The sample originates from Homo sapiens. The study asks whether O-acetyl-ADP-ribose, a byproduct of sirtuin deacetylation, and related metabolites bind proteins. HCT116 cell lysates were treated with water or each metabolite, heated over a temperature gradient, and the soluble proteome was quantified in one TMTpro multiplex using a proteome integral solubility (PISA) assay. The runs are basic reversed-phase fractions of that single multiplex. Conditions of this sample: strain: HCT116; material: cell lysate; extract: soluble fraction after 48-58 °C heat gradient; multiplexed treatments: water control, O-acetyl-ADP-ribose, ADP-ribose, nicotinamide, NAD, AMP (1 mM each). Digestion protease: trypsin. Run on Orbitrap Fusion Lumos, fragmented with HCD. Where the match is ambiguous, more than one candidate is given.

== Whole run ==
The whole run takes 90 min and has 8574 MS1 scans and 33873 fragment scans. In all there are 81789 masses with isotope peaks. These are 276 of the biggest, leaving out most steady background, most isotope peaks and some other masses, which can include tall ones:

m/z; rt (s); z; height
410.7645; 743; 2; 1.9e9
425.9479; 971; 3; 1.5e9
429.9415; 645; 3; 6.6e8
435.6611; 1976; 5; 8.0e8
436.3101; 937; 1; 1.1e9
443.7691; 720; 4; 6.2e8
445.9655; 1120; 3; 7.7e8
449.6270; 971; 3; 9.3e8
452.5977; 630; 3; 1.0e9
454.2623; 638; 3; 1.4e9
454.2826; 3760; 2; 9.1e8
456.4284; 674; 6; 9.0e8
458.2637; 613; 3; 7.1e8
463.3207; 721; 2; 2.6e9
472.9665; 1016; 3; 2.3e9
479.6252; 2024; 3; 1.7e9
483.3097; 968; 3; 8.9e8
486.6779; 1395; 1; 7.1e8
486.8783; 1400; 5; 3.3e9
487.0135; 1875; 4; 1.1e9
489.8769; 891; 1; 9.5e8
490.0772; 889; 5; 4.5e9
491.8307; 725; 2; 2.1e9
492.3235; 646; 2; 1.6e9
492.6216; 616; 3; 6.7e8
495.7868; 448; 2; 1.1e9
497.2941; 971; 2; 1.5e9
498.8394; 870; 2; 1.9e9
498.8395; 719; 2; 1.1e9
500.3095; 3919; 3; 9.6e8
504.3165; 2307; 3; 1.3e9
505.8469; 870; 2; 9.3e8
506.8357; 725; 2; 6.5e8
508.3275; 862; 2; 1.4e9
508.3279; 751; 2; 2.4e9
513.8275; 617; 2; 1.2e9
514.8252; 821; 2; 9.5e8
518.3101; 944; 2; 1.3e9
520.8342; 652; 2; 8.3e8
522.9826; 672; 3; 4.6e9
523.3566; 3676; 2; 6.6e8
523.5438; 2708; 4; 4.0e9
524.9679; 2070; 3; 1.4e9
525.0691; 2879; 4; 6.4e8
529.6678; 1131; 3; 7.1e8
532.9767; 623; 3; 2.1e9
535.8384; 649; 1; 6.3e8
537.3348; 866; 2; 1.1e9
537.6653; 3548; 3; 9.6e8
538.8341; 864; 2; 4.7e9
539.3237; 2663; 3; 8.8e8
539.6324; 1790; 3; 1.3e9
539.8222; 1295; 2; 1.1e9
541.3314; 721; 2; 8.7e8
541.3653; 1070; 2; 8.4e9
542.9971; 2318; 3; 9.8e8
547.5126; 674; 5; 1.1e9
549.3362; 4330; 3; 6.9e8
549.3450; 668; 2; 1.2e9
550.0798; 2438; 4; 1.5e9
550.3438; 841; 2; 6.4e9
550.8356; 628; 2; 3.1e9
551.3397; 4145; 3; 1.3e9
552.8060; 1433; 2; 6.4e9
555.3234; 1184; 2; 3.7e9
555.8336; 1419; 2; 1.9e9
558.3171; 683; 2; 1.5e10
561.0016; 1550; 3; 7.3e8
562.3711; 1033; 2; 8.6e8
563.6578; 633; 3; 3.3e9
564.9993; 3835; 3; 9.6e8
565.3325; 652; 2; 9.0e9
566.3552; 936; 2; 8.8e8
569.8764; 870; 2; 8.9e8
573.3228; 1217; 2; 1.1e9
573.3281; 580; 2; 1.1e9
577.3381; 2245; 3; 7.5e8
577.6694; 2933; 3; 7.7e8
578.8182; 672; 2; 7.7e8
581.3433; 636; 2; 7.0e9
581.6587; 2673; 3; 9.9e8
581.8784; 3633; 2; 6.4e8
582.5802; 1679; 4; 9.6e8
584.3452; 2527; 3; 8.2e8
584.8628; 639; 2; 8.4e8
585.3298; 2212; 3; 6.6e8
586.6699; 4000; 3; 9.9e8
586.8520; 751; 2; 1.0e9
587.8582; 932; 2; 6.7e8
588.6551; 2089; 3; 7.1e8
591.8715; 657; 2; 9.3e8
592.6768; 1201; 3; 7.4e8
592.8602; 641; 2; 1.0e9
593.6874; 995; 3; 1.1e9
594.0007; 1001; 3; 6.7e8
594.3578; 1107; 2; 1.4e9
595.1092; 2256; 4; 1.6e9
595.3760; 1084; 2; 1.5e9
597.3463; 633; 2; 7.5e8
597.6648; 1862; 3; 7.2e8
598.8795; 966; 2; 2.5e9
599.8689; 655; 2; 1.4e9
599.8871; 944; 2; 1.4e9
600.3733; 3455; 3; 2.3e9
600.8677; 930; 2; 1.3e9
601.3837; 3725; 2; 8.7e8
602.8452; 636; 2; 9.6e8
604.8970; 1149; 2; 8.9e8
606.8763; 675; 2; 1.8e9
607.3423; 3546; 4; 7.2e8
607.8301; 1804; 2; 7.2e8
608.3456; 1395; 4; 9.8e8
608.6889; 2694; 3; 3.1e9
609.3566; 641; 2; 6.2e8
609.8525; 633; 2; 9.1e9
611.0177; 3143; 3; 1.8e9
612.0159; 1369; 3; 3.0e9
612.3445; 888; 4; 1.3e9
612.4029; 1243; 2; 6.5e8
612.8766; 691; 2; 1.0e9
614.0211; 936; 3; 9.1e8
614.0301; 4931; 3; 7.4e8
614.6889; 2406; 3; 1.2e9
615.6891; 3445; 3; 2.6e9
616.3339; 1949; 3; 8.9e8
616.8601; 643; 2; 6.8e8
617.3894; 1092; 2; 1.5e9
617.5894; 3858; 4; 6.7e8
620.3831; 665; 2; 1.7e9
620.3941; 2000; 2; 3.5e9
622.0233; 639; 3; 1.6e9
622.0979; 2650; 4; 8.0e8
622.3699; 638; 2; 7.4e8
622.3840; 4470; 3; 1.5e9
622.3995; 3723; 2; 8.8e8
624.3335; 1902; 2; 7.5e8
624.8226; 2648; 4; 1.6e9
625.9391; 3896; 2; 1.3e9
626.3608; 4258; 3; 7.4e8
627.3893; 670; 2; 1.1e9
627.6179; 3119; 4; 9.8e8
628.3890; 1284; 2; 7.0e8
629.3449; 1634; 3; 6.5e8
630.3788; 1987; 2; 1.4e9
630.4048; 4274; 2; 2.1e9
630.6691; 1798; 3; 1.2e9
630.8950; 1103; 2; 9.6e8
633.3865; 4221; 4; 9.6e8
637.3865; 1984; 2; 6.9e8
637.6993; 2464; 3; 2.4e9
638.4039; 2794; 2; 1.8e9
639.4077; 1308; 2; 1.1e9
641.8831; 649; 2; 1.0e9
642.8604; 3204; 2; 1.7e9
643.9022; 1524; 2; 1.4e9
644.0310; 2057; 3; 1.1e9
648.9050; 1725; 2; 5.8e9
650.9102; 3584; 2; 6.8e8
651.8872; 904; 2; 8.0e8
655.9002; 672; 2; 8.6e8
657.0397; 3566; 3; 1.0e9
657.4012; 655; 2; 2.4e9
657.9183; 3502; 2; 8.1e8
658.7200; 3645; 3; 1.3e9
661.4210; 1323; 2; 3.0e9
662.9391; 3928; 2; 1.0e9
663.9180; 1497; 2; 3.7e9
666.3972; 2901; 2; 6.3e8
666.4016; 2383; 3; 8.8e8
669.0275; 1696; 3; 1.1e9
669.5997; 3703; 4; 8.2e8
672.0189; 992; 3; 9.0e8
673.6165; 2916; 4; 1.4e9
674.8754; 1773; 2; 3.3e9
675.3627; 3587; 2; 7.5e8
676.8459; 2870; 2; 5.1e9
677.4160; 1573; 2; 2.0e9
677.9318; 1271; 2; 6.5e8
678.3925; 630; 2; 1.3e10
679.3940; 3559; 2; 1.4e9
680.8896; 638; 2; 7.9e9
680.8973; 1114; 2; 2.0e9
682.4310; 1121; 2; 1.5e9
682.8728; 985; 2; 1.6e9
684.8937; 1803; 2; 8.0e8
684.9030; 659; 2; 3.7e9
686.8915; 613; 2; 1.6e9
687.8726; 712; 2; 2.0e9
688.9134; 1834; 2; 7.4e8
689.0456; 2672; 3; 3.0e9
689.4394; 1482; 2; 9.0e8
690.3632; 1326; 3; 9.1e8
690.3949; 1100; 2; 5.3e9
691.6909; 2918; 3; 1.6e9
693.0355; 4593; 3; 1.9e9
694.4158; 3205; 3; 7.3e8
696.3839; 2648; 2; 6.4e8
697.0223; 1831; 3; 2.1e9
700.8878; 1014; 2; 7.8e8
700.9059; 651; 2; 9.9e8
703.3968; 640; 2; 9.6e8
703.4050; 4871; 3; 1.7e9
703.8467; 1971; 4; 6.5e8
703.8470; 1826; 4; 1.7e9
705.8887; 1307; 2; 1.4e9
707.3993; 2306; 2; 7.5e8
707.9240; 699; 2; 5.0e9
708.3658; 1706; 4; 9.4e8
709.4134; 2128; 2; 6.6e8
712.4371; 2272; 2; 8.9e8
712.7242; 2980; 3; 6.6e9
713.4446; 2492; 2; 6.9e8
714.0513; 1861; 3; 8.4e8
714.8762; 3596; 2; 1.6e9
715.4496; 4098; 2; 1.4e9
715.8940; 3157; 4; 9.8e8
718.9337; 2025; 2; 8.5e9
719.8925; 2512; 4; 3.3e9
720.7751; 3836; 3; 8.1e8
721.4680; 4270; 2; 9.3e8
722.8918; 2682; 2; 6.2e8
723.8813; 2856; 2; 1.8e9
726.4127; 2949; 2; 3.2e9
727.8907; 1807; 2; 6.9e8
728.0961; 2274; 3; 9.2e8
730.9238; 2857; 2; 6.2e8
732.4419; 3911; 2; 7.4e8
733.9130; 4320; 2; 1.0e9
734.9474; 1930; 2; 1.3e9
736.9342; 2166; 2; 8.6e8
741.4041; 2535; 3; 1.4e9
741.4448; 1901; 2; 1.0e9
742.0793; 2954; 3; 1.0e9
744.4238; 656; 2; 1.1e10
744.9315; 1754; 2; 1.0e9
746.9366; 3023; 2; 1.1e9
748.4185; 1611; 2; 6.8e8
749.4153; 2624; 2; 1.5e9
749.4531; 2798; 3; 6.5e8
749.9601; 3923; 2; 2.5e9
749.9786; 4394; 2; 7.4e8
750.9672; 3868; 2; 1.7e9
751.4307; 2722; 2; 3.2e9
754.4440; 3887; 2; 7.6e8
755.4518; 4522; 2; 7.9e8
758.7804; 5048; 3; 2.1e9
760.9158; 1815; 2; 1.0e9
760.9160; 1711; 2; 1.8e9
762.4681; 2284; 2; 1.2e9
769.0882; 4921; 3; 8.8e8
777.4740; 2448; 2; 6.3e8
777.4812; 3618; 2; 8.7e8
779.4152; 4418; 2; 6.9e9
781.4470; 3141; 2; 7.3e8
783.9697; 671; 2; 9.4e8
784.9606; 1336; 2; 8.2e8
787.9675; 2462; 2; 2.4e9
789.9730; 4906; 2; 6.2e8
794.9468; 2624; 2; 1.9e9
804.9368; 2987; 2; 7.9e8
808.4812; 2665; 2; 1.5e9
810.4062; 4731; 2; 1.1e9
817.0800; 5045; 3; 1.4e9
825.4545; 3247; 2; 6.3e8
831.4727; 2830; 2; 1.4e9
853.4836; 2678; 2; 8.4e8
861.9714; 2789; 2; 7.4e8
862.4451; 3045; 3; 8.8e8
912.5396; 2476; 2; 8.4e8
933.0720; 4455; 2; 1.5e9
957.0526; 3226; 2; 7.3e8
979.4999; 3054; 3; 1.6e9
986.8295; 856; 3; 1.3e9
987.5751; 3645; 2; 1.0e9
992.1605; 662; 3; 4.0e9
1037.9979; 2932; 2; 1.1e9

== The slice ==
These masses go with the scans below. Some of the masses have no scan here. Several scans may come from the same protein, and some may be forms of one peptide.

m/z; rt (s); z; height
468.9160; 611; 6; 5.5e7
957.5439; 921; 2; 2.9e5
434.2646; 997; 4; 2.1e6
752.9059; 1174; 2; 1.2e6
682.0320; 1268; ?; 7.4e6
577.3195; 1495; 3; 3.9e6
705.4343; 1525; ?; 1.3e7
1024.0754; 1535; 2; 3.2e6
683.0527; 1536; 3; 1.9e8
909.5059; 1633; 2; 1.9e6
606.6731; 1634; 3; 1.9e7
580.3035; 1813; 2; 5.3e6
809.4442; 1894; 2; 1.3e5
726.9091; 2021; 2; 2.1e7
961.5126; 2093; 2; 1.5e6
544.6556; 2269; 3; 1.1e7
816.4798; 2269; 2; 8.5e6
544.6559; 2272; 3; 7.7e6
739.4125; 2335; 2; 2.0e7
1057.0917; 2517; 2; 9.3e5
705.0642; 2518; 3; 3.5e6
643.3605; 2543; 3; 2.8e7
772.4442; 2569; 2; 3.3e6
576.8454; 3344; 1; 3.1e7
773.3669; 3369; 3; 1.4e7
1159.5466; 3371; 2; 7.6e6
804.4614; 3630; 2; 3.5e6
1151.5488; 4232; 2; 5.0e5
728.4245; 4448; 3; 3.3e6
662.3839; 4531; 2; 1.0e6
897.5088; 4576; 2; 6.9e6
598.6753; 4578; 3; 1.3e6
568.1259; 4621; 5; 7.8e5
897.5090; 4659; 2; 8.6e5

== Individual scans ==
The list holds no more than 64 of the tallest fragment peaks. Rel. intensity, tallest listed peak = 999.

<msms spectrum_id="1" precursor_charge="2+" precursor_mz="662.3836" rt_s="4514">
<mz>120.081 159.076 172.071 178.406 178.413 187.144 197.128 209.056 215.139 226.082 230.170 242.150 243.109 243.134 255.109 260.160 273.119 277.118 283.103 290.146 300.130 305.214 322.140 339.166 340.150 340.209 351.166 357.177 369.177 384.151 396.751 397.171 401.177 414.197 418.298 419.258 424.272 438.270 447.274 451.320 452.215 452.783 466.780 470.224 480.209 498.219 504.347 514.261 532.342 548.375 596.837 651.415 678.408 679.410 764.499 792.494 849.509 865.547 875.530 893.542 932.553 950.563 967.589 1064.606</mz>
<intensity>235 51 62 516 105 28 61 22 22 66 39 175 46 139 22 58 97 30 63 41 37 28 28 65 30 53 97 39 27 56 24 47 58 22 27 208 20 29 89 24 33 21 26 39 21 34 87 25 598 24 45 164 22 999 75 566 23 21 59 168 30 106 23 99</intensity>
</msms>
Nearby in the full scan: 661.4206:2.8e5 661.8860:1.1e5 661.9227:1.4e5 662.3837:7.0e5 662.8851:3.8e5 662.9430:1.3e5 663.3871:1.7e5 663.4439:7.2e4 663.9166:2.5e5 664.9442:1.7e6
Ion assignments: 260.160 = y2 +QL, 419.258 = b1 +(tmtpro)-N, 532.342 = b2 +L, 679.410 = b3 +F, 792.494 = b4 +L, 893.542 = b5 +T, 950.563 = b6 +G, 1064.606 = b7 +N, 242.150 = y2-H2O, 243.134 = y2-NH3, 357.177 = y3-NH3, 414.197 = y4-NH3, 514.261 = y5-H2O, 875.530 = b5-H2O, 932.553 = b6-H2O, 504.347 = a2, 651.415 = a3, 764.499 = a4, 865.547 = a5, 159.076 = internal TG, 172.071 = internal GN, 187.144 = internal LT-CO, 197.128 = internal LT-H2O, 215.139 = internal LT, 243.109 = internal NQ, 255.109 = internal TGN-H2O, 273.119 = internal TGN, 300.130 = internal GNQ, 401.177 = internal TGNQ, 120.081 = imm F, 305.214 = intact tag
Rank 1: (tmtpro)-NLFLTGNQL
Estimated confidence: 0.99
Alternatives: none
From: Trophoblast glycoprotein (TPBG, Q13641)

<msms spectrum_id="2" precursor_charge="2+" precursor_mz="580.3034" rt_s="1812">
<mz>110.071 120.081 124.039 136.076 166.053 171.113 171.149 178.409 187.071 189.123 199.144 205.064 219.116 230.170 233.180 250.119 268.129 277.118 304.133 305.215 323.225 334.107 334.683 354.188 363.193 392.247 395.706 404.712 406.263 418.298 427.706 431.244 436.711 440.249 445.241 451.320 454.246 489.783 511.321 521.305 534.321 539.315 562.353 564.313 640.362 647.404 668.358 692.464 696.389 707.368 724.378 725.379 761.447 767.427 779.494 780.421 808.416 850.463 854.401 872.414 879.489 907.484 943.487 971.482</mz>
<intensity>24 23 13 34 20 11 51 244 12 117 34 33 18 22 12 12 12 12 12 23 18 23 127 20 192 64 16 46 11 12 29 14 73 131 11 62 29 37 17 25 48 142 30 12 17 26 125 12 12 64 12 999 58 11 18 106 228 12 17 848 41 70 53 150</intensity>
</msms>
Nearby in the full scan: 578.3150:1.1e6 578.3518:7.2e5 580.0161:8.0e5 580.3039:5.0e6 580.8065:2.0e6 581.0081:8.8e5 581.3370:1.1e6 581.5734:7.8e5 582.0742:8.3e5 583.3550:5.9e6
Ion assignments: 189.123 = y2 +VA, 392.247 = b1 +(tmtpro)-S, 539.315 = b2 +F, 668.358 = b3 +E, 725.379 = b4 +G, 872.414 = b5 +M(ox), 971.482 = b6 +V, 171.113 = y2-H2O, 521.305 = b2-H2O, 707.368 = b4-H2O, 808.416 = b5-CH4SO, 854.401 = b5-H2O, 907.484 = b6-CH4SO, 511.321 = a2, 640.362 = a3, 943.487 = a6, 171.149 = internal VV-CO, 187.071 = internal EG, 199.144 = internal VV, 205.064 = internal GM(ox), 277.118 = internal FE, 304.133 = internal GM(ox)V, 334.107 = internal EGM(ox), 120.081 = imm F, 305.215 = intact tag
Rank 1: (tmtpro)-SFEGM(ox)VVA
Estimated confidence: 0.99
Alternatives: none
From: Trophoblast glycoprotein (TPBG, Q13641)

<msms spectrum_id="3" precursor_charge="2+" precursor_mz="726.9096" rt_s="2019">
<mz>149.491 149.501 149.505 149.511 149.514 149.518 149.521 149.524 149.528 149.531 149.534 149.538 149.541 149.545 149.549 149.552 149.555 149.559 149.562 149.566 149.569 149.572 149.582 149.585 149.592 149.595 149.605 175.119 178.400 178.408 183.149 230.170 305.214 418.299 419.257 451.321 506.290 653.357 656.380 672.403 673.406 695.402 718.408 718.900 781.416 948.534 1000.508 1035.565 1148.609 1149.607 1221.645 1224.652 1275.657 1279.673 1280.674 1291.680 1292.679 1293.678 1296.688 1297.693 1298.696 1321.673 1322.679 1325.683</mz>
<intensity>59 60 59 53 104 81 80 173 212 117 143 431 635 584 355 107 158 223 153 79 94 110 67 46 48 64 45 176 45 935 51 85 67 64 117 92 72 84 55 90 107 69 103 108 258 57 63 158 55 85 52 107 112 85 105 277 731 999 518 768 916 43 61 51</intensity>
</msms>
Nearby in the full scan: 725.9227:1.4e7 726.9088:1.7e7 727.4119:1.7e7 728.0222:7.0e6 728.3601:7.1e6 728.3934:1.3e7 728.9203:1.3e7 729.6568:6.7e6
Ion assignments: 175.119 = y1 +R, 672.403 = y6, 419.257 = b1 +(tmtpro)-N, 506.290 = b2 +S, 653.357 = b3 +F, 781.416 = b4 +Q, 305.214 = intact tag
Rank 1: (tmtpro)-NSFQPISSLR
Estimated confidence: 0.90
Alternatives: none
From: RNA-binding protein 10 (RBM10, P98175)

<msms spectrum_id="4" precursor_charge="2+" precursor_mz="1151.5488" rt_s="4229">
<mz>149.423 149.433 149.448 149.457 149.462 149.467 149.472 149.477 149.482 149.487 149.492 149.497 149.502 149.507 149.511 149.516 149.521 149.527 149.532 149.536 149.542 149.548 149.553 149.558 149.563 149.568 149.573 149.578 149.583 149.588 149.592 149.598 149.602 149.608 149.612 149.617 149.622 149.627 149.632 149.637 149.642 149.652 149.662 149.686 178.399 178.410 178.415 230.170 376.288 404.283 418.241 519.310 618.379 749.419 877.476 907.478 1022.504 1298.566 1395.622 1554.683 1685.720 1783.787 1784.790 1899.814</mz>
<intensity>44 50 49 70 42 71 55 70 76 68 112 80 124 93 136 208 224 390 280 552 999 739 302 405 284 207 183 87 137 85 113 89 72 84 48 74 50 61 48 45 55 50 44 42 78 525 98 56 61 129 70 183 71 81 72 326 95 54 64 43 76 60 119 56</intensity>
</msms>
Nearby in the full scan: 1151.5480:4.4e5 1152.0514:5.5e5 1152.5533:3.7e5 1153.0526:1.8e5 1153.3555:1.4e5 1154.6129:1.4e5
Ion assignments: 418.241 = y4, 907.478 = y8, 1022.504 = y9 +D, 1783.787 = y15, 404.283 = b1 +(tmtpro)-V, 519.310 = b2 +D, 618.379 = b3 +V, 749.419 = b4 +M, 877.476 = b5 +Q, 1395.622 = b9, 376.288 = a1, 1784.790 = y15+i
Rank 1: (tmtpro)-VDVMQQC(cam)DDGWFVGVSR
Estimated confidence: 0.90
Alternatives: none
From: Vinexin (SORBS3, O60504)

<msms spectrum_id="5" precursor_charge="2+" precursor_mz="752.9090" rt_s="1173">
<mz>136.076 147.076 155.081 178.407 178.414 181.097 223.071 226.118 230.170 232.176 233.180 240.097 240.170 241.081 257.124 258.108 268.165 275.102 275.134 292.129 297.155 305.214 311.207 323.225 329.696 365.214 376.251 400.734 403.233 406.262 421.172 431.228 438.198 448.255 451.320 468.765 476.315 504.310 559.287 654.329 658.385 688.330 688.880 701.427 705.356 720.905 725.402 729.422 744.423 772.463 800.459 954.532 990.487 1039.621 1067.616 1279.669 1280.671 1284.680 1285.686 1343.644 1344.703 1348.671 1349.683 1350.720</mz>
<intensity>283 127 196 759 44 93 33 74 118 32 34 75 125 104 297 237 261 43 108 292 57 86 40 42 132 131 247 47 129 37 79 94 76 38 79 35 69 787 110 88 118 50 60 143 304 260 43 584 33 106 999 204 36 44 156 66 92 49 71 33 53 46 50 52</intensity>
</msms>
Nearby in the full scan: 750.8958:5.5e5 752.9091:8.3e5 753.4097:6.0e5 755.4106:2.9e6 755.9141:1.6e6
Ion assignments: 147.076 = y1 +Q, 275.134 = y2 +Q, 438.198 = y3 +Y, 705.356 = y6 +PGI, 376.251 = b1 +(tmtpro)-A, 504.310 = b2 +Q, 658.385 = b4 +PG, 729.422 = b5 +A, 800.459 = b6 +A, 954.532 = b8 +PG, 1067.616 = b9 +I, 257.124 = y2-H2O, 258.108 = y2-NH3, 421.172 = y3-NH3, 688.330 = y6-NH3, 476.315 = a2, 701.427 = a5, 772.463 = a6, 1039.621 = a9, 155.081 = internal PG, 226.118 = internal QP, 268.165 = internal PGI, 292.129 = internal YQ, 297.155 = internal PGAA, 431.228 = internal PGIY, 559.287 = internal PGIYQ, 136.076 = imm Y, 305.214 = intact tag
Rank 1: (tmtpro)-AQPGAAPGIYQQ
Estimated confidence: 0.99
Alternatives: none
From: RNA-binding protein 10 (RBM10, P98175)

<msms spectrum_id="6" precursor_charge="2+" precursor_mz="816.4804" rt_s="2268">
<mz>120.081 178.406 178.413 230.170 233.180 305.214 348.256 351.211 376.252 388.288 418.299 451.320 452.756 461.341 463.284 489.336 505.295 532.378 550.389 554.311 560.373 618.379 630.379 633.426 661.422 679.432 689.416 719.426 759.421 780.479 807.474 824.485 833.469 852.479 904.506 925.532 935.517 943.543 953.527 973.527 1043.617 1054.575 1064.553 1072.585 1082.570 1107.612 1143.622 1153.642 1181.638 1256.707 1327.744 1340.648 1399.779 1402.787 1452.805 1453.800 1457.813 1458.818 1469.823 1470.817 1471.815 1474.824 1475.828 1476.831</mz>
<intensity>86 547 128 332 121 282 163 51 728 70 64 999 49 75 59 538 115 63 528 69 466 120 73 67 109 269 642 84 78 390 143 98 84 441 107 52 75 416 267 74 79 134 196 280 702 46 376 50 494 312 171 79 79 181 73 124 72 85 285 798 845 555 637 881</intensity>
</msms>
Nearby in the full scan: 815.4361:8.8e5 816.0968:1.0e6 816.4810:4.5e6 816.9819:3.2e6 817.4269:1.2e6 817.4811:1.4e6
Ion assignments: 451.320 = y1 +K(tmtpro), 780.479 = y4 +LDT, 943.543 = y5 +Y, 1072.585 = y6 +E, 1143.622 = y7 +A, 1256.707 = y8 +L, 376.252 = b1 +(tmtpro)-A, 489.336 = b2 +L, 560.373 = b3 +A, 689.416 = b4 +E, 852.479 = b5 +Y, 1181.638 = b8 +LDT, 925.532 = y5-H2O, 1054.575 = y6-H2O, 348.256 = a1, 461.341 = a2, 532.378 = a3, 661.422 = a4, 824.485 = a5, 1153.642 = a8, 807.474 = prec-H2O(2+), 305.214 = intact tag
Rank 1: (tmtpro)-ALAEYLDTK(tmtpro)
Estimated confidence: 0.85
Alternatives: none
From: Dynein axonemal heavy chain 9 (DNAH9, Q9NYC9)

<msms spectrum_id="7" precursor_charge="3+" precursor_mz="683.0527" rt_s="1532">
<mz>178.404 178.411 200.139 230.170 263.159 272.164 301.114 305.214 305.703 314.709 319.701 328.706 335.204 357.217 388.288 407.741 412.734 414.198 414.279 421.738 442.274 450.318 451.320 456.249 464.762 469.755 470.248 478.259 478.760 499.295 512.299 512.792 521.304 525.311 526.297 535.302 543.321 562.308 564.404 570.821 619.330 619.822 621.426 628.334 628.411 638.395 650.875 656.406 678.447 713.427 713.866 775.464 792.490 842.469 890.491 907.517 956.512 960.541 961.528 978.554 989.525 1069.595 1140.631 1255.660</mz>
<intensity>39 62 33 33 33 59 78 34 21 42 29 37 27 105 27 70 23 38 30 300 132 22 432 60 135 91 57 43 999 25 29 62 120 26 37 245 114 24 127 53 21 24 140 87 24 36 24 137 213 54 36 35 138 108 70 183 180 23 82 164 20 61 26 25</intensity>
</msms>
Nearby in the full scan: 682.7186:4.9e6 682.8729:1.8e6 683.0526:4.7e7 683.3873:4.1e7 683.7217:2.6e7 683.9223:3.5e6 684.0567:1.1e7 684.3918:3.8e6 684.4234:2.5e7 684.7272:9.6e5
Ion assignments: 451.320 = y1 +K(tmtpro), 564.404 = y2 +L, 621.426 = y3 +G, 678.447 = y4 +G, 792.490 = y5 +N, 907.517 = y6 +D, 978.554 = y7 +A, 442.274 = b1 +(tmtpro)-H, 543.321 = b2 +T, 272.164 = b2(2+), 656.406 = b3 +L, 328.706 = b3(2+), 713.427 = b4 +G, 357.217 = b4(2+), 842.469 = b5 +E, 421.738 = b5(2+), 956.512 = b6 +N, 478.760 = b6(2+), 1069.595 = b7 +I, 535.302 = b7(2+), 1140.631 = b8 +A, 570.821 = b8(2+), 1255.660 = b9 +D, 628.334 = b9(2+), 713.866 = b11(2+) +NG, 775.464 = y5-NH3, 890.491 = y6-NH3, 960.541 = y7-H2O, 961.528 = y7-NH3, 525.311 = b2-H2O, 263.159 = b2-H2O(2+), 638.395 = b3-H2O, 319.701 = b3-H2O(2+), 412.734 = b5-H2O(2+), 469.755 = b6-H2O(2+), 470.248 = b6-NH3(2+), 526.297 = b7-H2O(2+), 562.308 = b8-NH3(2+), 619.330 = b9-H2O(2+), 619.822 = b9-NH3(2+), 414.279 = a1, 628.411 = a3, 301.114 = internal GEN, 414.198 = internal LGEN, 305.214 = intact tag
Rank 1: (tmtpro)-HTLGENIADNGGLK(tmtpro)
Estimated confidence: 0.99
Alternatives: none
From: Endothelin-converting enzyme 1 (ECE1, P42892)

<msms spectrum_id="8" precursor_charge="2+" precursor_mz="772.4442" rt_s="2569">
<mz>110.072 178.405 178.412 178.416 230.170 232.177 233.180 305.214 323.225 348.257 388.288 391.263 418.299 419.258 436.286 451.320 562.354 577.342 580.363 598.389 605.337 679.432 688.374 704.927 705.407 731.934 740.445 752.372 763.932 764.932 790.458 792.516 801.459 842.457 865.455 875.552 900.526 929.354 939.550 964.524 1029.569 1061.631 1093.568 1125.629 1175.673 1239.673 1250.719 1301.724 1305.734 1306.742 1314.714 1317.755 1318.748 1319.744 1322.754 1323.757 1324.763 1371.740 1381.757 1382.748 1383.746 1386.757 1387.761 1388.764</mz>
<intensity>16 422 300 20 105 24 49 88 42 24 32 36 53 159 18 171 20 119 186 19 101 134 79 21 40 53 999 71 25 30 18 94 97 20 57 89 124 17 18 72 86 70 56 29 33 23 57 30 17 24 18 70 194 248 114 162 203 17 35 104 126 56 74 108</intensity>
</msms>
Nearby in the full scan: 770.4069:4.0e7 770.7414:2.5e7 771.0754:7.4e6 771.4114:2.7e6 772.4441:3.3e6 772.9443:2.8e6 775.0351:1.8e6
Ion assignments: 451.320 = y1 +K(tmtpro), 580.363 = y2 +E, 679.432 = y3 +V, 792.516 = y4 +L, 939.550 = y5 +M(ox), 1125.629 = y6 +W, 419.258 = b1 +(tmtpro)-N, 605.337 = b2 +W, 752.372 = b3 +M(ox), 865.455 = b4 +L, 964.524 = b5 +V, 1093.568 = b6 +E, 562.354 = y2-H2O, 875.552 = y5-CH4SO, 1061.631 = y6-CH4SO, 688.374 = b3-CH4SO, 801.459 = b4-CH4SO, 900.526 = b5-CH4SO, 1029.569 = b6-CH4SO, 391.263 = a1, 577.342 = a2, 740.445 = prec-CH4SO(2+), 763.932 = prec-NH3(2+), 305.214 = intact tag
Rank 1: (tmtpro)-NWM(ox)LVEK(tmtpro)
Estimated confidence: 0.99
Alternatives: none
From: Adenosine kinase (ADK, P55263)

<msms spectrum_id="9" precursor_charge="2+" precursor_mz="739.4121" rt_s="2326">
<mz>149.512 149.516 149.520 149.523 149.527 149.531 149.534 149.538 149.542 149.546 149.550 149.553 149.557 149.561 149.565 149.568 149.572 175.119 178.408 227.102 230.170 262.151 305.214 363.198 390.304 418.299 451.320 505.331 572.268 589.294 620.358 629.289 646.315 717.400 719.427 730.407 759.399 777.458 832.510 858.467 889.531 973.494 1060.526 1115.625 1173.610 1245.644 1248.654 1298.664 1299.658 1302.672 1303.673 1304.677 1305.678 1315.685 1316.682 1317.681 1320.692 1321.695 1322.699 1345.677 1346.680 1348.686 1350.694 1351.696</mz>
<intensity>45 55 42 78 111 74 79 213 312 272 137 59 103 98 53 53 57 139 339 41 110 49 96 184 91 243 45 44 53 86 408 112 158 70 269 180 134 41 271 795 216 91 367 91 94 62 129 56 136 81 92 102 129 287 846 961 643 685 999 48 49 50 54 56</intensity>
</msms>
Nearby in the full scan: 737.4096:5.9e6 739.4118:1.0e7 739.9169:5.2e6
Ion assignments: 175.119 = y1 +R, 262.151 = y2 +S, 363.198 = y3 +T, 589.294 = y5 +PE, 646.315 = y6 +G, 759.399 = y7 +L, 858.467 = y8 +V, 973.494 = y9 +D, 1060.526 = y10 +S, 418.299 = b1 +(tmtpro)-L, 505.331 = b2 +S, 620.358 = b3 +D, 719.427 = b4 +V, 832.510 = b5 +L, 889.531 = b6 +G, 1115.625 = b8 +PE, 572.268 = y5-NH3, 629.289 = y6-NH3, 390.304 = a1, 730.407 = prec-H2O(2+), 305.214 = intact tag
Rank 1: (tmtpro)-LSDVLGPETSR
Estimated confidence: 0.99
Alternatives: none
From: LanC-like protein 2 (LANCL2, Q9NS86)

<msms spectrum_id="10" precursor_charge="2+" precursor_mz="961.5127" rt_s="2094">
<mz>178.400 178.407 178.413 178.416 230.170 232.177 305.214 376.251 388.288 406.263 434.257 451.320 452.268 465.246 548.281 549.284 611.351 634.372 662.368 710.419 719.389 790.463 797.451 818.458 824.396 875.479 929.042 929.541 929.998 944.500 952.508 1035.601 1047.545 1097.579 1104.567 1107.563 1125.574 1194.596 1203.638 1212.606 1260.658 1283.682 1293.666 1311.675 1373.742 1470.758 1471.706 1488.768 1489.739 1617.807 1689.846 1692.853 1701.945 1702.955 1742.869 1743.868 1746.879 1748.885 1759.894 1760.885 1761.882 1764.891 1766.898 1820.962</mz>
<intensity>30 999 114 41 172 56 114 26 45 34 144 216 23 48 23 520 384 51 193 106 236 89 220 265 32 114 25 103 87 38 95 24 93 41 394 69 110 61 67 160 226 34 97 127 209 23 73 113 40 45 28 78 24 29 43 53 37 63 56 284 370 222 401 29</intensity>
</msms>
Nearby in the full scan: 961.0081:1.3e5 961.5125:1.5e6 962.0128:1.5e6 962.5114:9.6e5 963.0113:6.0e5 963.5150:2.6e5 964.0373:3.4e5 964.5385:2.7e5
Ion assignments: 451.320 = y1 +K(tmtpro), 611.351 = y2 +C(cam), 710.419 = y3 +V, 797.451 = y4 +S, 1047.545 = y6 +SY, 1104.567 = y7 +G, 1203.638 = y8 +V, 1260.658 = y9 +G, 1373.742 = y10 +I, 1488.768 = y11 +D, 434.257 = b1 +(tmtpro)-E, 549.284 = b2 +D, 662.368 = b3 +I, 719.389 = b4 +G, 818.458 = b5 +V, 875.479 = b6 +G, 1125.574 = b8 +SY, 1212.606 = b9 +S, 1311.675 = b10 +V, 1471.706 = b11 +C(cam), 1470.758 = y11-H2O, 944.500 = b7-H2O, 1107.563 = b8-H2O, 1194.596 = b9-H2O, 1293.666 = b10-H2O, 406.263 = a1, 634.372 = a3, 790.463 = a5, 1097.579 = a8, 1283.682 = a10, 952.508 = prec-H2O(2+), 305.214 = intact tag
Rank 1: (tmtpro)-EDIGVGSYSVC(cam)K(tmtpro)
Estimated confidence: 0.99
Alternatives: none
From: Ribosomal protein S6 kinase alpha-3 (RPS6KA3, P51812) (or a close relative)

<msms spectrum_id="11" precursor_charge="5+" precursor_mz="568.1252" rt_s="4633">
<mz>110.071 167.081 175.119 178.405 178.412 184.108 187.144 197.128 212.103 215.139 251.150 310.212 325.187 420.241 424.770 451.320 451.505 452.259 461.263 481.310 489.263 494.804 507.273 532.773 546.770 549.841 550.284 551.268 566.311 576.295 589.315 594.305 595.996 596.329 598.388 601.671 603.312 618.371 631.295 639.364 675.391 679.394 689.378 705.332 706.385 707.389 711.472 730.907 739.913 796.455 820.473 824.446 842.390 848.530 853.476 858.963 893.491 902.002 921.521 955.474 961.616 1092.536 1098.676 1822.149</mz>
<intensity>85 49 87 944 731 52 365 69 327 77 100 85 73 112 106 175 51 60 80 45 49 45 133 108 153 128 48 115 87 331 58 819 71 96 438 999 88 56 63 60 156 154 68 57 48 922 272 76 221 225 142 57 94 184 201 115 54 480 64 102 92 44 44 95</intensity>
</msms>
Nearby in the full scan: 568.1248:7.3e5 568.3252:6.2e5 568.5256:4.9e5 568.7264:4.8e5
Ion assignments: 451.320 = y1 +K(tmtpro), 598.388 = y2 +F, 711.472 = y3 +L, 848.530 = y4 +H, 424.770 = y4(2+), 961.616 = y5 +L, 481.310 = y5(2+), 1098.676 = y6 +H, 549.841 = y6(2+), 618.371 = y7(2+) +H, 675.391 = y8(2+) +N, 739.913 = y9(2+) +E, 796.455 = y10(2+) +I, 853.476 = y11(2+) +N, 902.002 = y12(2+) +P, 601.671 = y12(3+), 639.364 = y13(3+) +L, 420.241 = b1 +(tmtpro)-D, 507.273 = b2 +S, 594.305 = b3 +S, 707.389 = b4 +L, 820.473 = b5 +L, 921.521 = b6 +T, 730.907 = y9-H2O(2+), 893.491 = y12-NH3(2+), 489.263 = b2-H2O, 576.295 = b3-H2O, 689.378 = b4-H2O, 566.311 = a3, 679.394 = a4, 184.108 = internal PN-CO, 187.144 = internal LT-CO, 197.128 = internal LT-H2O, 212.103 = internal PN, 215.139 = internal LT, 251.150 = internal HL, 325.187 = internal LPN, 705.332 = internal PNIENH, 110.071 = imm H
Rank 1: (tmtpro)-DSSLLTLPNIENHHLHLFK(tmtpro)
Estimated confidence: 0.99
Alternatives: none
From: Activating signal cointegrator 1 complex subunit 3 (ASCC3, Q8N3C0)

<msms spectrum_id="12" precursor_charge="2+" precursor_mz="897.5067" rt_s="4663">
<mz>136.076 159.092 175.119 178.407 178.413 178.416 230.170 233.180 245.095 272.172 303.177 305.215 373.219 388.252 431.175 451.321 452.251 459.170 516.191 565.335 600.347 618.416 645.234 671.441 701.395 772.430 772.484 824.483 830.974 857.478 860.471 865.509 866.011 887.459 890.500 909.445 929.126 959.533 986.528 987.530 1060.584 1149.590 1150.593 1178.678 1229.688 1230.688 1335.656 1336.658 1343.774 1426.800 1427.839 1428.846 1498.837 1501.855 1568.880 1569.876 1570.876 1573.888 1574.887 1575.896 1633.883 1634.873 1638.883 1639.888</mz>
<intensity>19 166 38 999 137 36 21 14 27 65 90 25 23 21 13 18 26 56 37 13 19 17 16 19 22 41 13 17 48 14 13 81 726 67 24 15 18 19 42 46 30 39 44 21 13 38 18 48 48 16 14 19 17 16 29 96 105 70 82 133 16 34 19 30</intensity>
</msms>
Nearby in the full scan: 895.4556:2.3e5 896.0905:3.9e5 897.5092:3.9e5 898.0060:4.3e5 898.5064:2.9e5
Ion assignments: 175.119 = y1 +R, 303.177 = y3 +AG, 772.430 = y7, 1229.688 = y12, 452.251 = b1 +(tmtpro)-M(ox), 565.335 = b2 +L, 671.441 = b4-CH4SO, 772.484 = b5-CH4SO, 1427.839 = b11-CH4SO, 865.509 = prec-CH4SO(2+), 305.215 = intact tag, 1428.846 = b11-CH4SO+i
Rank 1: (tmtpro)-M(ox)LGLTVSLIQDAGR
Estimated confidence: 0.90
Alternatives: none
From: Peptidyl-tRNA hydrolase 2, mitochondrial (PTRH2, Q9Y3E5)

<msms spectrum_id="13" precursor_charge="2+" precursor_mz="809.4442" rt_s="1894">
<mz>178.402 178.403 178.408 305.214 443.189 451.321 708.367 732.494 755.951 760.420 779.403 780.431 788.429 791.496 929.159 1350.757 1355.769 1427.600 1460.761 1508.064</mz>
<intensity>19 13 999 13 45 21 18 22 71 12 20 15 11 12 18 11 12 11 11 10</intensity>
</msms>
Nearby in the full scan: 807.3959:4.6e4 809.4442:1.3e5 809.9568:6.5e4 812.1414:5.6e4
Ion assignments: none made
Rank 1: not identified

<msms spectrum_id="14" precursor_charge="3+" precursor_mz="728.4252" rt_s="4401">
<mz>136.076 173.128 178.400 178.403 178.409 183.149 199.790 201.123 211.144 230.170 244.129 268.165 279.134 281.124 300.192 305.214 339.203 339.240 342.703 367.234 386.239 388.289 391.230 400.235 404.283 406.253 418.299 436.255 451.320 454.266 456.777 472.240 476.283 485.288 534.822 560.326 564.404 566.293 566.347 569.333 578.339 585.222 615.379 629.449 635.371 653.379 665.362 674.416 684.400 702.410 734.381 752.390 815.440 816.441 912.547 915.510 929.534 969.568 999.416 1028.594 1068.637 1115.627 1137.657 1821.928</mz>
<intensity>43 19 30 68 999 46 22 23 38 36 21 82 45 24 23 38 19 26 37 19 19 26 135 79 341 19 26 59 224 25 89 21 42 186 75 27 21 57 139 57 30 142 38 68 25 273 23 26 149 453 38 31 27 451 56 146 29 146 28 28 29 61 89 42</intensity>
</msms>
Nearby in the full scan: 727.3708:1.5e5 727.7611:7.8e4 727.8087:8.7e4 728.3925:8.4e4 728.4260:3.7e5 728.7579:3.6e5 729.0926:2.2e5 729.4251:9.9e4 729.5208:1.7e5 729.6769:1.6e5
Ion assignments: 451.320 = y1 +K(tmtpro), 566.347 = y2 +D, 653.379 = y3 +S, 816.441 = y4 +Y, 915.510 = y5 +V, 1028.594 = y6 +L, 1115.627 = y7 +S, 404.283 = b1 +(tmtpro)-V, 615.379 = b4 +PGG, 702.410 = b5 +S, 912.547 = b7 +PL, 969.568 = b8 +G, 1068.637 = b9 +V, 635.371 = y3-H2O, 684.400 = b5-H2O, 1137.657 = b10-H2O, 674.416 = a5, 173.128 = internal SL-CO, 183.149 = internal PL-CO, 201.123 = internal SL, 211.144 = internal PL, 244.129 = internal GVS, 268.165 = internal PLG, 300.192 = internal VSL, 367.234 = internal PLGV, 454.266 = internal PLGVS, 136.076 = imm Y, 305.214 = intact tag
Rank 1: (tmtpro)-VPGGSPLGVSLVYSDK(tmtpro)
Estimated confidence: 0.99
Alternatives: none
From: Protein capicua homolog (CIC, Q96RK0)

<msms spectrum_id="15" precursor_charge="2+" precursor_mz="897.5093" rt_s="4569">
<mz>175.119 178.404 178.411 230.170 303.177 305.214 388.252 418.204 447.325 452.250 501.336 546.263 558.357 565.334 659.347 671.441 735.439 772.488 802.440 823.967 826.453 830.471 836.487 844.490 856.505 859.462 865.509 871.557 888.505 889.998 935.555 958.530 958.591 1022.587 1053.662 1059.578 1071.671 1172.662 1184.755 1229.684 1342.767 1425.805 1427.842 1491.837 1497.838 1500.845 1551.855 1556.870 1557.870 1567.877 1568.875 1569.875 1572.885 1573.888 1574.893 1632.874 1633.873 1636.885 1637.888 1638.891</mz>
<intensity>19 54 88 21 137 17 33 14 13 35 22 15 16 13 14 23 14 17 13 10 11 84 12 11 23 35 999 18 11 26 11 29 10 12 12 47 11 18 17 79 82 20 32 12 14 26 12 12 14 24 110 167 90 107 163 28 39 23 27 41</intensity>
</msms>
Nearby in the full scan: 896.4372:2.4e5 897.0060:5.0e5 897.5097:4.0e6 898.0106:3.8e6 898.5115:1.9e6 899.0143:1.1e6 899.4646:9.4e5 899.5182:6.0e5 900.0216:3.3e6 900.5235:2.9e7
Same precursor as scan 12, but 2 min earlier. Shared peaks include scan 12's b1, b2, y1, y3 and y12.
Ion assignments: 175.119 = y1 +R, 303.177 = y3 +AG, 418.204 = y4 +D, 546.263 = y5 +Q, 659.347 = y6 +I, 859.462 = y8 +SL, 958.530 = y9 +V, 1059.578 = y10 +T, 1172.662 = y11 +L, 1229.684 = y12 +G, 1342.767 = y13 +L, 452.250 = b1 +(tmtpro)-M(ox), 565.334 = b2 +L, 735.439 = b4 +GL, 836.487 = b5 +T, 935.555 = b6 +V, 1022.587 = b7 +S, 1491.837 = b11, 501.336 = b2-CH4SO, 558.357 = b3-CH4SO, 671.441 = b4-CH4SO, 772.488 = b5-CH4SO, 871.557 = b6-CH4SO, 958.591 = b7-CH4SO, 1071.671 = b8-CH4SO, 1184.755 = b9-CH4SO, 1427.842 = b11-CH4SO, 865.509 = prec-CH4SO(2+), 888.505 = prec-H2O(2+), 305.214 = intact tag
Rank 1: (tmtpro)-M(ox)LGLTVSLIQDAGR
Estimated confidence: 0.99
Alternatives: none
From: Peptidyl-tRNA hydrolase 2, mitochondrial (PTRH2, Q9Y3E5)

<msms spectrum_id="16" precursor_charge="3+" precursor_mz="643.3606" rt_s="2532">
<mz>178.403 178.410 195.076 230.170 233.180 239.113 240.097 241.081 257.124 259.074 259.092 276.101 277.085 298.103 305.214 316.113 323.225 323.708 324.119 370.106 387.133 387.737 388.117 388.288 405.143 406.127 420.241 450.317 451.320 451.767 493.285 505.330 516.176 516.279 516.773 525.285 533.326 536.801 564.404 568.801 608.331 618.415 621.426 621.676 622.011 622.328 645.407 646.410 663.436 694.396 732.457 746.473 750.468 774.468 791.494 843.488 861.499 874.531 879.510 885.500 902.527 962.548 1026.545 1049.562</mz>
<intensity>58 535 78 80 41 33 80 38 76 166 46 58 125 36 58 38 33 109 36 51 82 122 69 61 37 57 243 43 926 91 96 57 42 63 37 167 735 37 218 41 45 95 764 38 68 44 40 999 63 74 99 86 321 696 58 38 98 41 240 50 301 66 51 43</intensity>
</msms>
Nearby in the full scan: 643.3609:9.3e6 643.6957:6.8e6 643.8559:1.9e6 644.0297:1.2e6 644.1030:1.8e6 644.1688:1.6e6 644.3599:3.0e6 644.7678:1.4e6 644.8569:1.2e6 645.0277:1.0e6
Ion assignments: 451.320 = y1 +K(tmtpro), 564.404 = y2 +L, 621.426 = y3 +G, 750.468 = y4 +E, 879.510 = y5 +E, 1026.545 = y6 +M(ox), 420.241 = b1 +(tmtpro)-D, 533.326 = b2 +L, 646.410 = b3 +L, 774.468 = b4 +Q, 902.527 = b5 +Q, 1049.562 = b6 +M(ox), 732.457 = y4-H2O, 861.499 = y5-H2O, 962.548 = y6-CH4SO, 568.801 = y7-H2O(2+), 885.500 = b5-NH3, 505.330 = a2, 618.415 = a3, 746.473 = a4, 874.531 = a5, 241.081 = internal EE-H2O, 257.124 = internal QQ, 259.074 = internal M(ox)E-H2O, 259.092 = internal EE, 276.101 = internal QM(ox), 277.085 = internal M(ox)E, 298.103 = internal EEG-H2O, 316.113 = internal EEG, 387.133 = internal QM(ox)E-H2O, 388.117 = internal M(ox)EE-H2O, 405.143 = internal QM(ox)E, 406.127 = internal M(ox)EE, 305.214 = intact tag
Rank 1: (tmtpro)-DLLQQM(ox)EEGLK(tmtpro)
Estimated confidence: 0.99
Alternatives: none
From: LanC-like protein 2 (LANCL2, Q9NS86)

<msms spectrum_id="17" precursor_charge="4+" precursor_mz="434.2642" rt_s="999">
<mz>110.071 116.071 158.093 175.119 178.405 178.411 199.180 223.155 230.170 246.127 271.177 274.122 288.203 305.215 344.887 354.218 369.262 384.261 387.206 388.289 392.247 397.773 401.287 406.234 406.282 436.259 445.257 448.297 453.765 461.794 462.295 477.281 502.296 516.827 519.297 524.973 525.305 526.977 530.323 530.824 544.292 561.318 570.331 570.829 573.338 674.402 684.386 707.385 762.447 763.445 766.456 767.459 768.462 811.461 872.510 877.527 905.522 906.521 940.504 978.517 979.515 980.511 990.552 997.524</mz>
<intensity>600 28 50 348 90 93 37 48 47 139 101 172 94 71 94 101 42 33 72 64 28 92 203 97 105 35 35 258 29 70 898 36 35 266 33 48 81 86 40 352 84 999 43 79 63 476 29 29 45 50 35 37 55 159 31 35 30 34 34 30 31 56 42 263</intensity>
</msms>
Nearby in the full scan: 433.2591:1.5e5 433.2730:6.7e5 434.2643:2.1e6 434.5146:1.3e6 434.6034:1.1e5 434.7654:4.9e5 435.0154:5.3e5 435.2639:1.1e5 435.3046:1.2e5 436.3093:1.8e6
Ion assignments: 175.119 = y1 +R, 288.203 = y2 +I, 401.287 = y3 +L, 561.318 = y4 +C(cam), 674.402 = y5 +I, 811.461 = y6 +H, 406.234 = y6(2+), 940.504 = y7 +E, 997.524 = y8 +G, 369.262 = b1(2+) +(tmtpro)-K(tmtpro), 397.773 = b2(2+) +G, 462.295 = b3(2+) +E, 530.824 = b4(2+) +H, 354.218 = b4(3+), 445.257 = b6(3+) +IC(cam), 158.093 = y1-NH3, 271.177 = y2-NH3, 384.261 = y3-NH3, 544.292 = y4-NH3, 979.515 = y8-H2O, 246.127 = internal IC(cam)-CO, 274.122 = internal IC(cam), 387.206 = internal IC(cam)L, 110.071 = imm H, 305.215 = intact tag
Rank 1: (tmtpro)-K(tmtpro)GEHIC(cam)LIR
Estimated confidence: 0.99
Alternatives: none
From: Vinexin (SORBS3, O60504)

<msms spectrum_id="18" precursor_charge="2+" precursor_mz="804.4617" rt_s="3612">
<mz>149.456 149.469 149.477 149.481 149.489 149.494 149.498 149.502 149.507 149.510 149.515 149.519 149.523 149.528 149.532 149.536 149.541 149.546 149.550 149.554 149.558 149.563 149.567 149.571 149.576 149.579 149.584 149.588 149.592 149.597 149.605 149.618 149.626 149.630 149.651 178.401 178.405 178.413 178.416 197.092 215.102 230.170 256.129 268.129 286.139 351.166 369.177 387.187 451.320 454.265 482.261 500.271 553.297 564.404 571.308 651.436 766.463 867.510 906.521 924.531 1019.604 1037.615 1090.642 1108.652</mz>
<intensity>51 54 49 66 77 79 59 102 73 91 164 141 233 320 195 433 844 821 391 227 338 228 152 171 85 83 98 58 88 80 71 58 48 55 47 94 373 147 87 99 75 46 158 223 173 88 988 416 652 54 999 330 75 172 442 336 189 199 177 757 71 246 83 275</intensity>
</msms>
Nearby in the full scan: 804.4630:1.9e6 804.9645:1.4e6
Ion assignments: 451.320 = y1 +K(tmtpro), 564.404 = y2 +I, 651.436 = y3 +S, 766.463 = y4 +D, 867.510 = y5 +T, 924.531 = y6 +G, 1037.615 = y7 +L, 1108.652 = y8 +A, 215.102 = b2 +(ac)-AT, 286.139 = b3 +A, 387.187 = b4 +T, 500.271 = b5 +I, 571.308 = b6 +A, 906.521 = y6-H2O, 1019.604 = y7-H2O, 1090.642 = y8-H2O, 197.092 = b2-H2O, 268.129 = b3-H2O, 369.177 = b4-H2O, 482.261 = b5-H2O, 553.297 = b6-H2O
Rank 1: (ac)-ATATIALGTDSIK(tmtpro)
Estimated confidence: 0.99
Alternatives: none
From: Isoform 5 of Poly(U)-binding-splicing factor PUF60 (PUF60, Q9UHX1-5)

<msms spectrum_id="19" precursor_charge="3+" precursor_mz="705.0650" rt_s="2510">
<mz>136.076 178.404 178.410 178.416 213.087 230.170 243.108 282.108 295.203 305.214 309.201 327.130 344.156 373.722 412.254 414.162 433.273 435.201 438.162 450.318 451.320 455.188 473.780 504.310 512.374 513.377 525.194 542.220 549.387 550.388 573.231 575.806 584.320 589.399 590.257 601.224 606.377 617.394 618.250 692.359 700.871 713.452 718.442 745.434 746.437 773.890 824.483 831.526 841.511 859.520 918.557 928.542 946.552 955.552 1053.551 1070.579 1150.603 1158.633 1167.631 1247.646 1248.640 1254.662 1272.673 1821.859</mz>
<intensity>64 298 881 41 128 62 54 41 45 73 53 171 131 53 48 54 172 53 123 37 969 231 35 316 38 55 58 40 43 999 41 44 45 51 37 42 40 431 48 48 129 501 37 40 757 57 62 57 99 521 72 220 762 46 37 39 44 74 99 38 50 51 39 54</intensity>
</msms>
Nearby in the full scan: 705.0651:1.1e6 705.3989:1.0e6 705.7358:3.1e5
Ion assignments: 451.320 = y1 +K(tmtpro), 550.388 = y2 +V, 713.452 = y3 +Y, 841.511 = y4 +Q, 955.552 = y5 +N, 1070.579 = y6 +D, 1167.631 = y7 +P, 584.320 = y7(2+), 1254.662 = y8 +S, 433.273 = b1 +(tmtpro)-Q, 504.310 = b2 +A, 617.394 = b3 +I, 746.437 = b4 +E, 859.520 = b5 +L, 946.552 = b6 +S, 1158.633 = b8 +PD, 1272.673 = b9 +N, 824.483 = y4-NH3, 1053.551 = y6-NH3, 1150.603 = y7-NH3, 575.806 = y7-NH3(2+), 928.542 = b6-H2O, 589.399 = a3, 718.442 = a4, 831.526 = a5, 918.557 = a6, 213.087 = internal PD, 243.108 = internal NQ, 327.130 = internal PDN, 414.162 = internal SPDN, 455.188 = internal PDNQ, 618.250 = internal PDNQY, 136.076 = imm Y, 305.214 = intact tag
Rank 1: (tmtpro)-QAIELSPDNQYVK(tmtpro)
Estimated confidence: 0.99
Alternatives: none
From: Interferon-induced protein with tetratricopeptide repeats 3 (IFIT3, O14879)

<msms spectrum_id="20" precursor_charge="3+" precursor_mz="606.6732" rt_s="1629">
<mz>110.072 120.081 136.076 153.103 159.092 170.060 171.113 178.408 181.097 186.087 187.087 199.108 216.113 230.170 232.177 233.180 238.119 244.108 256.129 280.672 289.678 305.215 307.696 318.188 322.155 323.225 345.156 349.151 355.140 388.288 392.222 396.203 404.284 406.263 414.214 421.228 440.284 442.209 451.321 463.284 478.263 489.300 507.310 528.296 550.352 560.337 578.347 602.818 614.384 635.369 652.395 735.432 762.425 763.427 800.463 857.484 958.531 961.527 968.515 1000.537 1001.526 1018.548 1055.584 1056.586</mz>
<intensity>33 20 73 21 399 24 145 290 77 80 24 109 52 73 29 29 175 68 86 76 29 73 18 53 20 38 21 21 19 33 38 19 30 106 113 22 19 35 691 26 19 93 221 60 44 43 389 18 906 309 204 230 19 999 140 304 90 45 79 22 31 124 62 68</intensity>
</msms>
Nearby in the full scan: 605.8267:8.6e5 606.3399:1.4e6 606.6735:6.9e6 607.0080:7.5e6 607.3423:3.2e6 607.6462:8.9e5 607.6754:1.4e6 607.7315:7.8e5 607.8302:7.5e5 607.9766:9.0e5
Ion assignments: 451.321 = y1 +K(tmtpro), 614.384 = y2 +Y, 307.696 = y2(2+), 800.463 = y3 +W, 857.484 = y4 +G, 958.531 = y5 +T, 1055.584 = y6 +P, 528.296 = y6(2+), 406.263 = b1 +(tmtpro)-T, 507.310 = b2 +T, 578.347 = b3 +A, 635.369 = b4 +G, 763.427 = b5 +Q, 961.527 = b7 +PT, 1018.548 = b8 +G, 392.222 = y3-NH3(2+), 489.300 = b2-H2O, 560.337 = b3-H2O, 1000.537 = b8-H2O, 1001.526 = b8-NH3, 550.352 = a3, 735.432 = a5, 171.113 = internal PT-CO, 181.097 = internal PT-H2O, 186.087 = internal GQ, 199.108 = internal PT, 216.113 = internal GW-CO, 238.119 = internal PTG-H2O, 244.108 = internal GW, 256.129 = internal PTG, 345.156 = internal TGW, 442.209 = internal PTGW, 136.076 = imm Y, 159.092 = imm W, 305.215 = intact tag, 1056.586 = y6+i
Rank 1: (tmtpro)-TTAGQPTGWYK(tmtpro)
Estimated confidence: 0.99
Alternatives: none
From: N-sulphoglucosamine sulphohydrolase (SGSH, P51688)

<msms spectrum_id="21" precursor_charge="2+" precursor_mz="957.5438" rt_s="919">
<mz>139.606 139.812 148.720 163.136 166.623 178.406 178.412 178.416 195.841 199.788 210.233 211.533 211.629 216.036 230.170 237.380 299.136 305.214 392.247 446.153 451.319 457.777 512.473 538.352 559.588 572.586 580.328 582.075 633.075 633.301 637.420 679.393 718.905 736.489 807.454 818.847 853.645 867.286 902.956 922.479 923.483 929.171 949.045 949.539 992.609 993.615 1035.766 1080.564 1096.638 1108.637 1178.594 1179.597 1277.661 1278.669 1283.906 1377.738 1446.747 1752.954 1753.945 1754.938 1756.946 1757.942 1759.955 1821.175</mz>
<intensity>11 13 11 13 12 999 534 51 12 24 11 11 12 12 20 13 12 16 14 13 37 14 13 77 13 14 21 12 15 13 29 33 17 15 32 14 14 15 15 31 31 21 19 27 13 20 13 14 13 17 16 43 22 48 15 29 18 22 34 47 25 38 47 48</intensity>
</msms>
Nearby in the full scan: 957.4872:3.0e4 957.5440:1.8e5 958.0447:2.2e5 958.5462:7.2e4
Ion assignments: 451.319 = y1 +K(tmtpro), 538.352 = y2 +S, 637.420 = y3 +V, 736.489 = y4 +V, 992.609 = y6 +QQ, 392.247 = b1 +(tmtpro)-S, 580.328 = b3 +ST, 679.393 = b4 +V, 807.454 = b5 +Q, 922.479 = b6 +D, 1178.594 = b8 +QQ, 1277.661 = b9 +V, 1446.747 = b11-NH3, 305.214 = intact tag, 923.483 = b6+i
Rank 1: (tmtpro)-SSTVQDQQVVSK(tmtpro)
Estimated confidence: 0.90
Alternatives: none
From: Actin-binding protein WASF3 (WASF3, Q9UPY6)

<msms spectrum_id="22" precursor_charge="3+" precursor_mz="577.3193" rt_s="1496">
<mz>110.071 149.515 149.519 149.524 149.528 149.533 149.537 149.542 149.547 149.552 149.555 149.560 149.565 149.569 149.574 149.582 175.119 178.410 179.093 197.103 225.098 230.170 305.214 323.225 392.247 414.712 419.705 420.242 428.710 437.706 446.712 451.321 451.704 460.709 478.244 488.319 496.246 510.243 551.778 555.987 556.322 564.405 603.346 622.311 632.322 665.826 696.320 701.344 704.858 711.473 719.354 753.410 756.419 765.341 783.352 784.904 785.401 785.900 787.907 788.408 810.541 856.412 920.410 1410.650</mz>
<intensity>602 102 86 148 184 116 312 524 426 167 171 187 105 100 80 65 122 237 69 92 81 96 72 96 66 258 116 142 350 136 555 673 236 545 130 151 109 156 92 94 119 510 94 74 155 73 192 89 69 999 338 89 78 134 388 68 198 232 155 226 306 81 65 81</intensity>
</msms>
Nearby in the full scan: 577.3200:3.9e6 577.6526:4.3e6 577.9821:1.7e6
Ion assignments: 451.321 = y1 +K(tmtpro), 564.405 = y2 +L, 711.473 = y3 +F, 810.541 = y4 +V, 420.242 = b1 +(tmtpro)-D, 696.320 = b3 +M(ox)E, 783.352 = b4 +S, 920.410 = b5 +H, 460.709 = b5(2+), 510.243 = b6(2+) +V, 632.322 = b3-CH4SO, 719.354 = b4-CH4SO, 765.341 = b4-H2O, 856.412 = b5-CH4SO, 451.704 = b5-H2O(2+), 392.247 = a1, 555.987 = prec-CH4SO(3+), 110.071 = imm H, 305.214 = intact tag, 556.322 = prec-CH4SO(3+)+i
Rank 1: (tmtpro)-DM(ox)ESHVFLK(tmtpro)
Estimated confidence: 0.99
Alternatives: none
From: Mediator of RNA polymerase II transcription subunit 15 (MED15, Q96RN5)

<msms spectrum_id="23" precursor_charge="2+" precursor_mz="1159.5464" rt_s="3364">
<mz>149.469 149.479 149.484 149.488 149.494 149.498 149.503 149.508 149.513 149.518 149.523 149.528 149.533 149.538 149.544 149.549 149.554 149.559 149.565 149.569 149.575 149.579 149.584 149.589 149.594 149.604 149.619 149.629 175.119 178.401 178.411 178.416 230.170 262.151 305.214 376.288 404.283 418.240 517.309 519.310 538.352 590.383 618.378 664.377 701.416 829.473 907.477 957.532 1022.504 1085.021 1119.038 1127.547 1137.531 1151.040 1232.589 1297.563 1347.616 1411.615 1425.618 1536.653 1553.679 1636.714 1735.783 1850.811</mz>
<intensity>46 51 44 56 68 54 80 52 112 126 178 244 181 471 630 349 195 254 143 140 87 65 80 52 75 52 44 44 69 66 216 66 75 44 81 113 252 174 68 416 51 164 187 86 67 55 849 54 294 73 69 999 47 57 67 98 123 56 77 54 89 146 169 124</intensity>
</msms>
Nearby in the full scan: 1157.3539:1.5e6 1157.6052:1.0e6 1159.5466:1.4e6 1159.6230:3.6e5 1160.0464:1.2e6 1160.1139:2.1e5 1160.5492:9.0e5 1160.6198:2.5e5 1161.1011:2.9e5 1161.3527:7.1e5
Compared with scan 4, the neutral mass is about 16.00 Da heavier. Recurring here: that scan's b1, b2, b3, y4, y8 and y9. Shifted by that mass: that scan's b9 to 1411.615.
Ion assignments: 175.119 = y1 +R, 262.151 = y2 +S, 418.240 = y4 +GV, 517.309 = y5 +V, 664.377 = y6 +F, 907.477 = y8 +GW, 1022.504 = y9 +D, 1137.531 = y10 +D, 1297.563 = y11 +C(cam), 1425.618 = y12 +Q, 1553.679 = y13 +Q, 404.283 = b1 +(tmtpro)-V, 519.310 = b2 +D, 618.378 = b3 +V, 1411.615 = b9, 1536.653 = y13-NH3, 1735.783 = y15-CH4SO, 1850.811 = y16-CH4SO, 701.416 = b4-CH4SO, 829.473 = b5-CH4SO, 957.532 = b6-CH4SO, 1232.589 = b8-CH4SO, 1347.616 = b9-CH4SO, 1636.714 = b11-H2O, 376.288 = a1, 590.383 = a3, 1127.547 = prec-CH4SO(2+), 1151.040 = prec-NH3(2+), 305.214 = intact tag
Rank 1: (tmtpro)-VDVM(ox)QQC(cam)DDGWFVGVSR
Estimated confidence: 0.99
Alternatives: none
From: Vinexin (SORBS3, O60504)

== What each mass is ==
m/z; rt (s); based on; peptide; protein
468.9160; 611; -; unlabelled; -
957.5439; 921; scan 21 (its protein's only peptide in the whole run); (tmtpro)-SSTVQDQQVVSK(tmtpro); WASF3 (rests on one peptide)
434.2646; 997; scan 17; (tmtpro)-K(tmtpro)GEHIC(cam)LIR; SORBS3
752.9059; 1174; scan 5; (tmtpro)-AQPGAAPGIYQQ; RBM10
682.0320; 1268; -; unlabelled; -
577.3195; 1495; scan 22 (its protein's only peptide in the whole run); (tmtpro)-DM(ox)ESHVFLK(tmtpro); MED15 (rests on one peptide)
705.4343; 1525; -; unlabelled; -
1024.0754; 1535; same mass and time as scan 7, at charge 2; (tmtpro)-HTLGENIADNGGLK(tmtpro); ECE1
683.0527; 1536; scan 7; (tmtpro)-HTLGENIADNGGLK(tmtpro); ECE1
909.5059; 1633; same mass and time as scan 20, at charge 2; (tmtpro)-TTAGQPTGWYK(tmtpro); SGSH
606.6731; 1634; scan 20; (tmtpro)-TTAGQPTGWYK(tmtpro); SGSH
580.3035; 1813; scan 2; (tmtpro)-SFEGM(ox)VVA; TPBG
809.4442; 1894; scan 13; unlabelled; -
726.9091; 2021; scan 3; (tmtpro)-NSFQPISSLR; RBM10
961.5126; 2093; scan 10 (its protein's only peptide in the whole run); (tmtpro)-EDIGVGSYSVC(cam)K(tmtpro); RPS6KA3 (or a close relative) (rests on one peptide)
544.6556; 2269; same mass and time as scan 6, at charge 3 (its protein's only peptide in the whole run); (tmtpro)-ALAEYLDTK(tmtpro); DNAH9 (rests on one peptide)
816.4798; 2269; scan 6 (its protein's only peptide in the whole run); (tmtpro)-ALAEYLDTK(tmtpro); DNAH9 (rests on one peptide)
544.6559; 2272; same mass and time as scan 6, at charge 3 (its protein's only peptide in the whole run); (tmtpro)-ALAEYLDTK(tmtpro); DNAH9 (rests on one peptide)
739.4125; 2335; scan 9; (tmtpro)-LSDVLGPETSR; LANCL2
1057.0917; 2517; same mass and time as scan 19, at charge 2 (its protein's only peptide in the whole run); (tmtpro)-QAIELSPDNQYVK(tmtpro); IFIT3 (rests on one peptide)
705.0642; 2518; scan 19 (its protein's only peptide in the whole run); (tmtpro)-QAIELSPDNQYVK(tmtpro); IFIT3 (rests on one peptide)
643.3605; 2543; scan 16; (tmtpro)-DLLQQM(ox)EEGLK(tmtpro); LANCL2
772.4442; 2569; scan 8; (tmtpro)-NWM(ox)LVEK(tmtpro); ADK
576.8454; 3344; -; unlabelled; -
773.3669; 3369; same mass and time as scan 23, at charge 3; (tmtpro)-VDVM(ox)QQC(cam)DDGWFVGVSR; SORBS3
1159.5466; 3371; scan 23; (tmtpro)-VDVM(ox)QQC(cam)DDGWFVGVSR; SORBS3
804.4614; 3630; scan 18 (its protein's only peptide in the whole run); (ac)-ATATIALGTDSIK(tmtpro); PUF60 (rests on one peptide)
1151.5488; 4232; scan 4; (tmtpro)-VDVMQQC(cam)DDGWFVGVSR; SORBS3
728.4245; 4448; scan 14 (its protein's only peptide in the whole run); (tmtpro)-VPGGSPLGVSLVYSDK(tmtpro); CIC (rests on one peptide)
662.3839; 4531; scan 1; (tmtpro)-NLFLTGNQL; TPBG
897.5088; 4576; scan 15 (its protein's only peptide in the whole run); (tmtpro)-M(ox)LGLTVSLIQDAGR; PTRH2 (rests on one peptide)
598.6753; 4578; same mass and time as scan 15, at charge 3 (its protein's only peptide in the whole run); (tmtpro)-M(ox)LGLTVSLIQDAGR; PTRH2 (rests on one peptide)
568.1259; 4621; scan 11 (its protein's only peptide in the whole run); (tmtpro)-DSSLLTLPNIENHHLHLFK(tmtpro); ASCC3 (rests on one peptide)
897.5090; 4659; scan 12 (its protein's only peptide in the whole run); (tmtpro)-M(ox)LGLTVSLIQDAGR; PTRH2 (rests on one peptide)

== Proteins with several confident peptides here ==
- Scans 1 and 2: 2 peptides of Trophoblast glycoprotein (TPBG, Q13641). These scans cover residues 95-103 and 194-201 of its 420 residues.
- Scans 3 and 5: 2 peptides of RNA-binding protein 10 (RBM10, P98175). These scans cover residues 499-510 and 671-680 of its 930 residues.
- Scans 4, 17 and 23: 2 peptides of Vinexin (SORBS3, O60504). These scans cover residues 477-485 and 639-655 of its 671 residues.
- Scans 9 and 16: 2 peptides of LanC-like protein 2 (LANCL2, Q9NS86). These scans cover residues 83-93 and 428-438 of its 450 residues.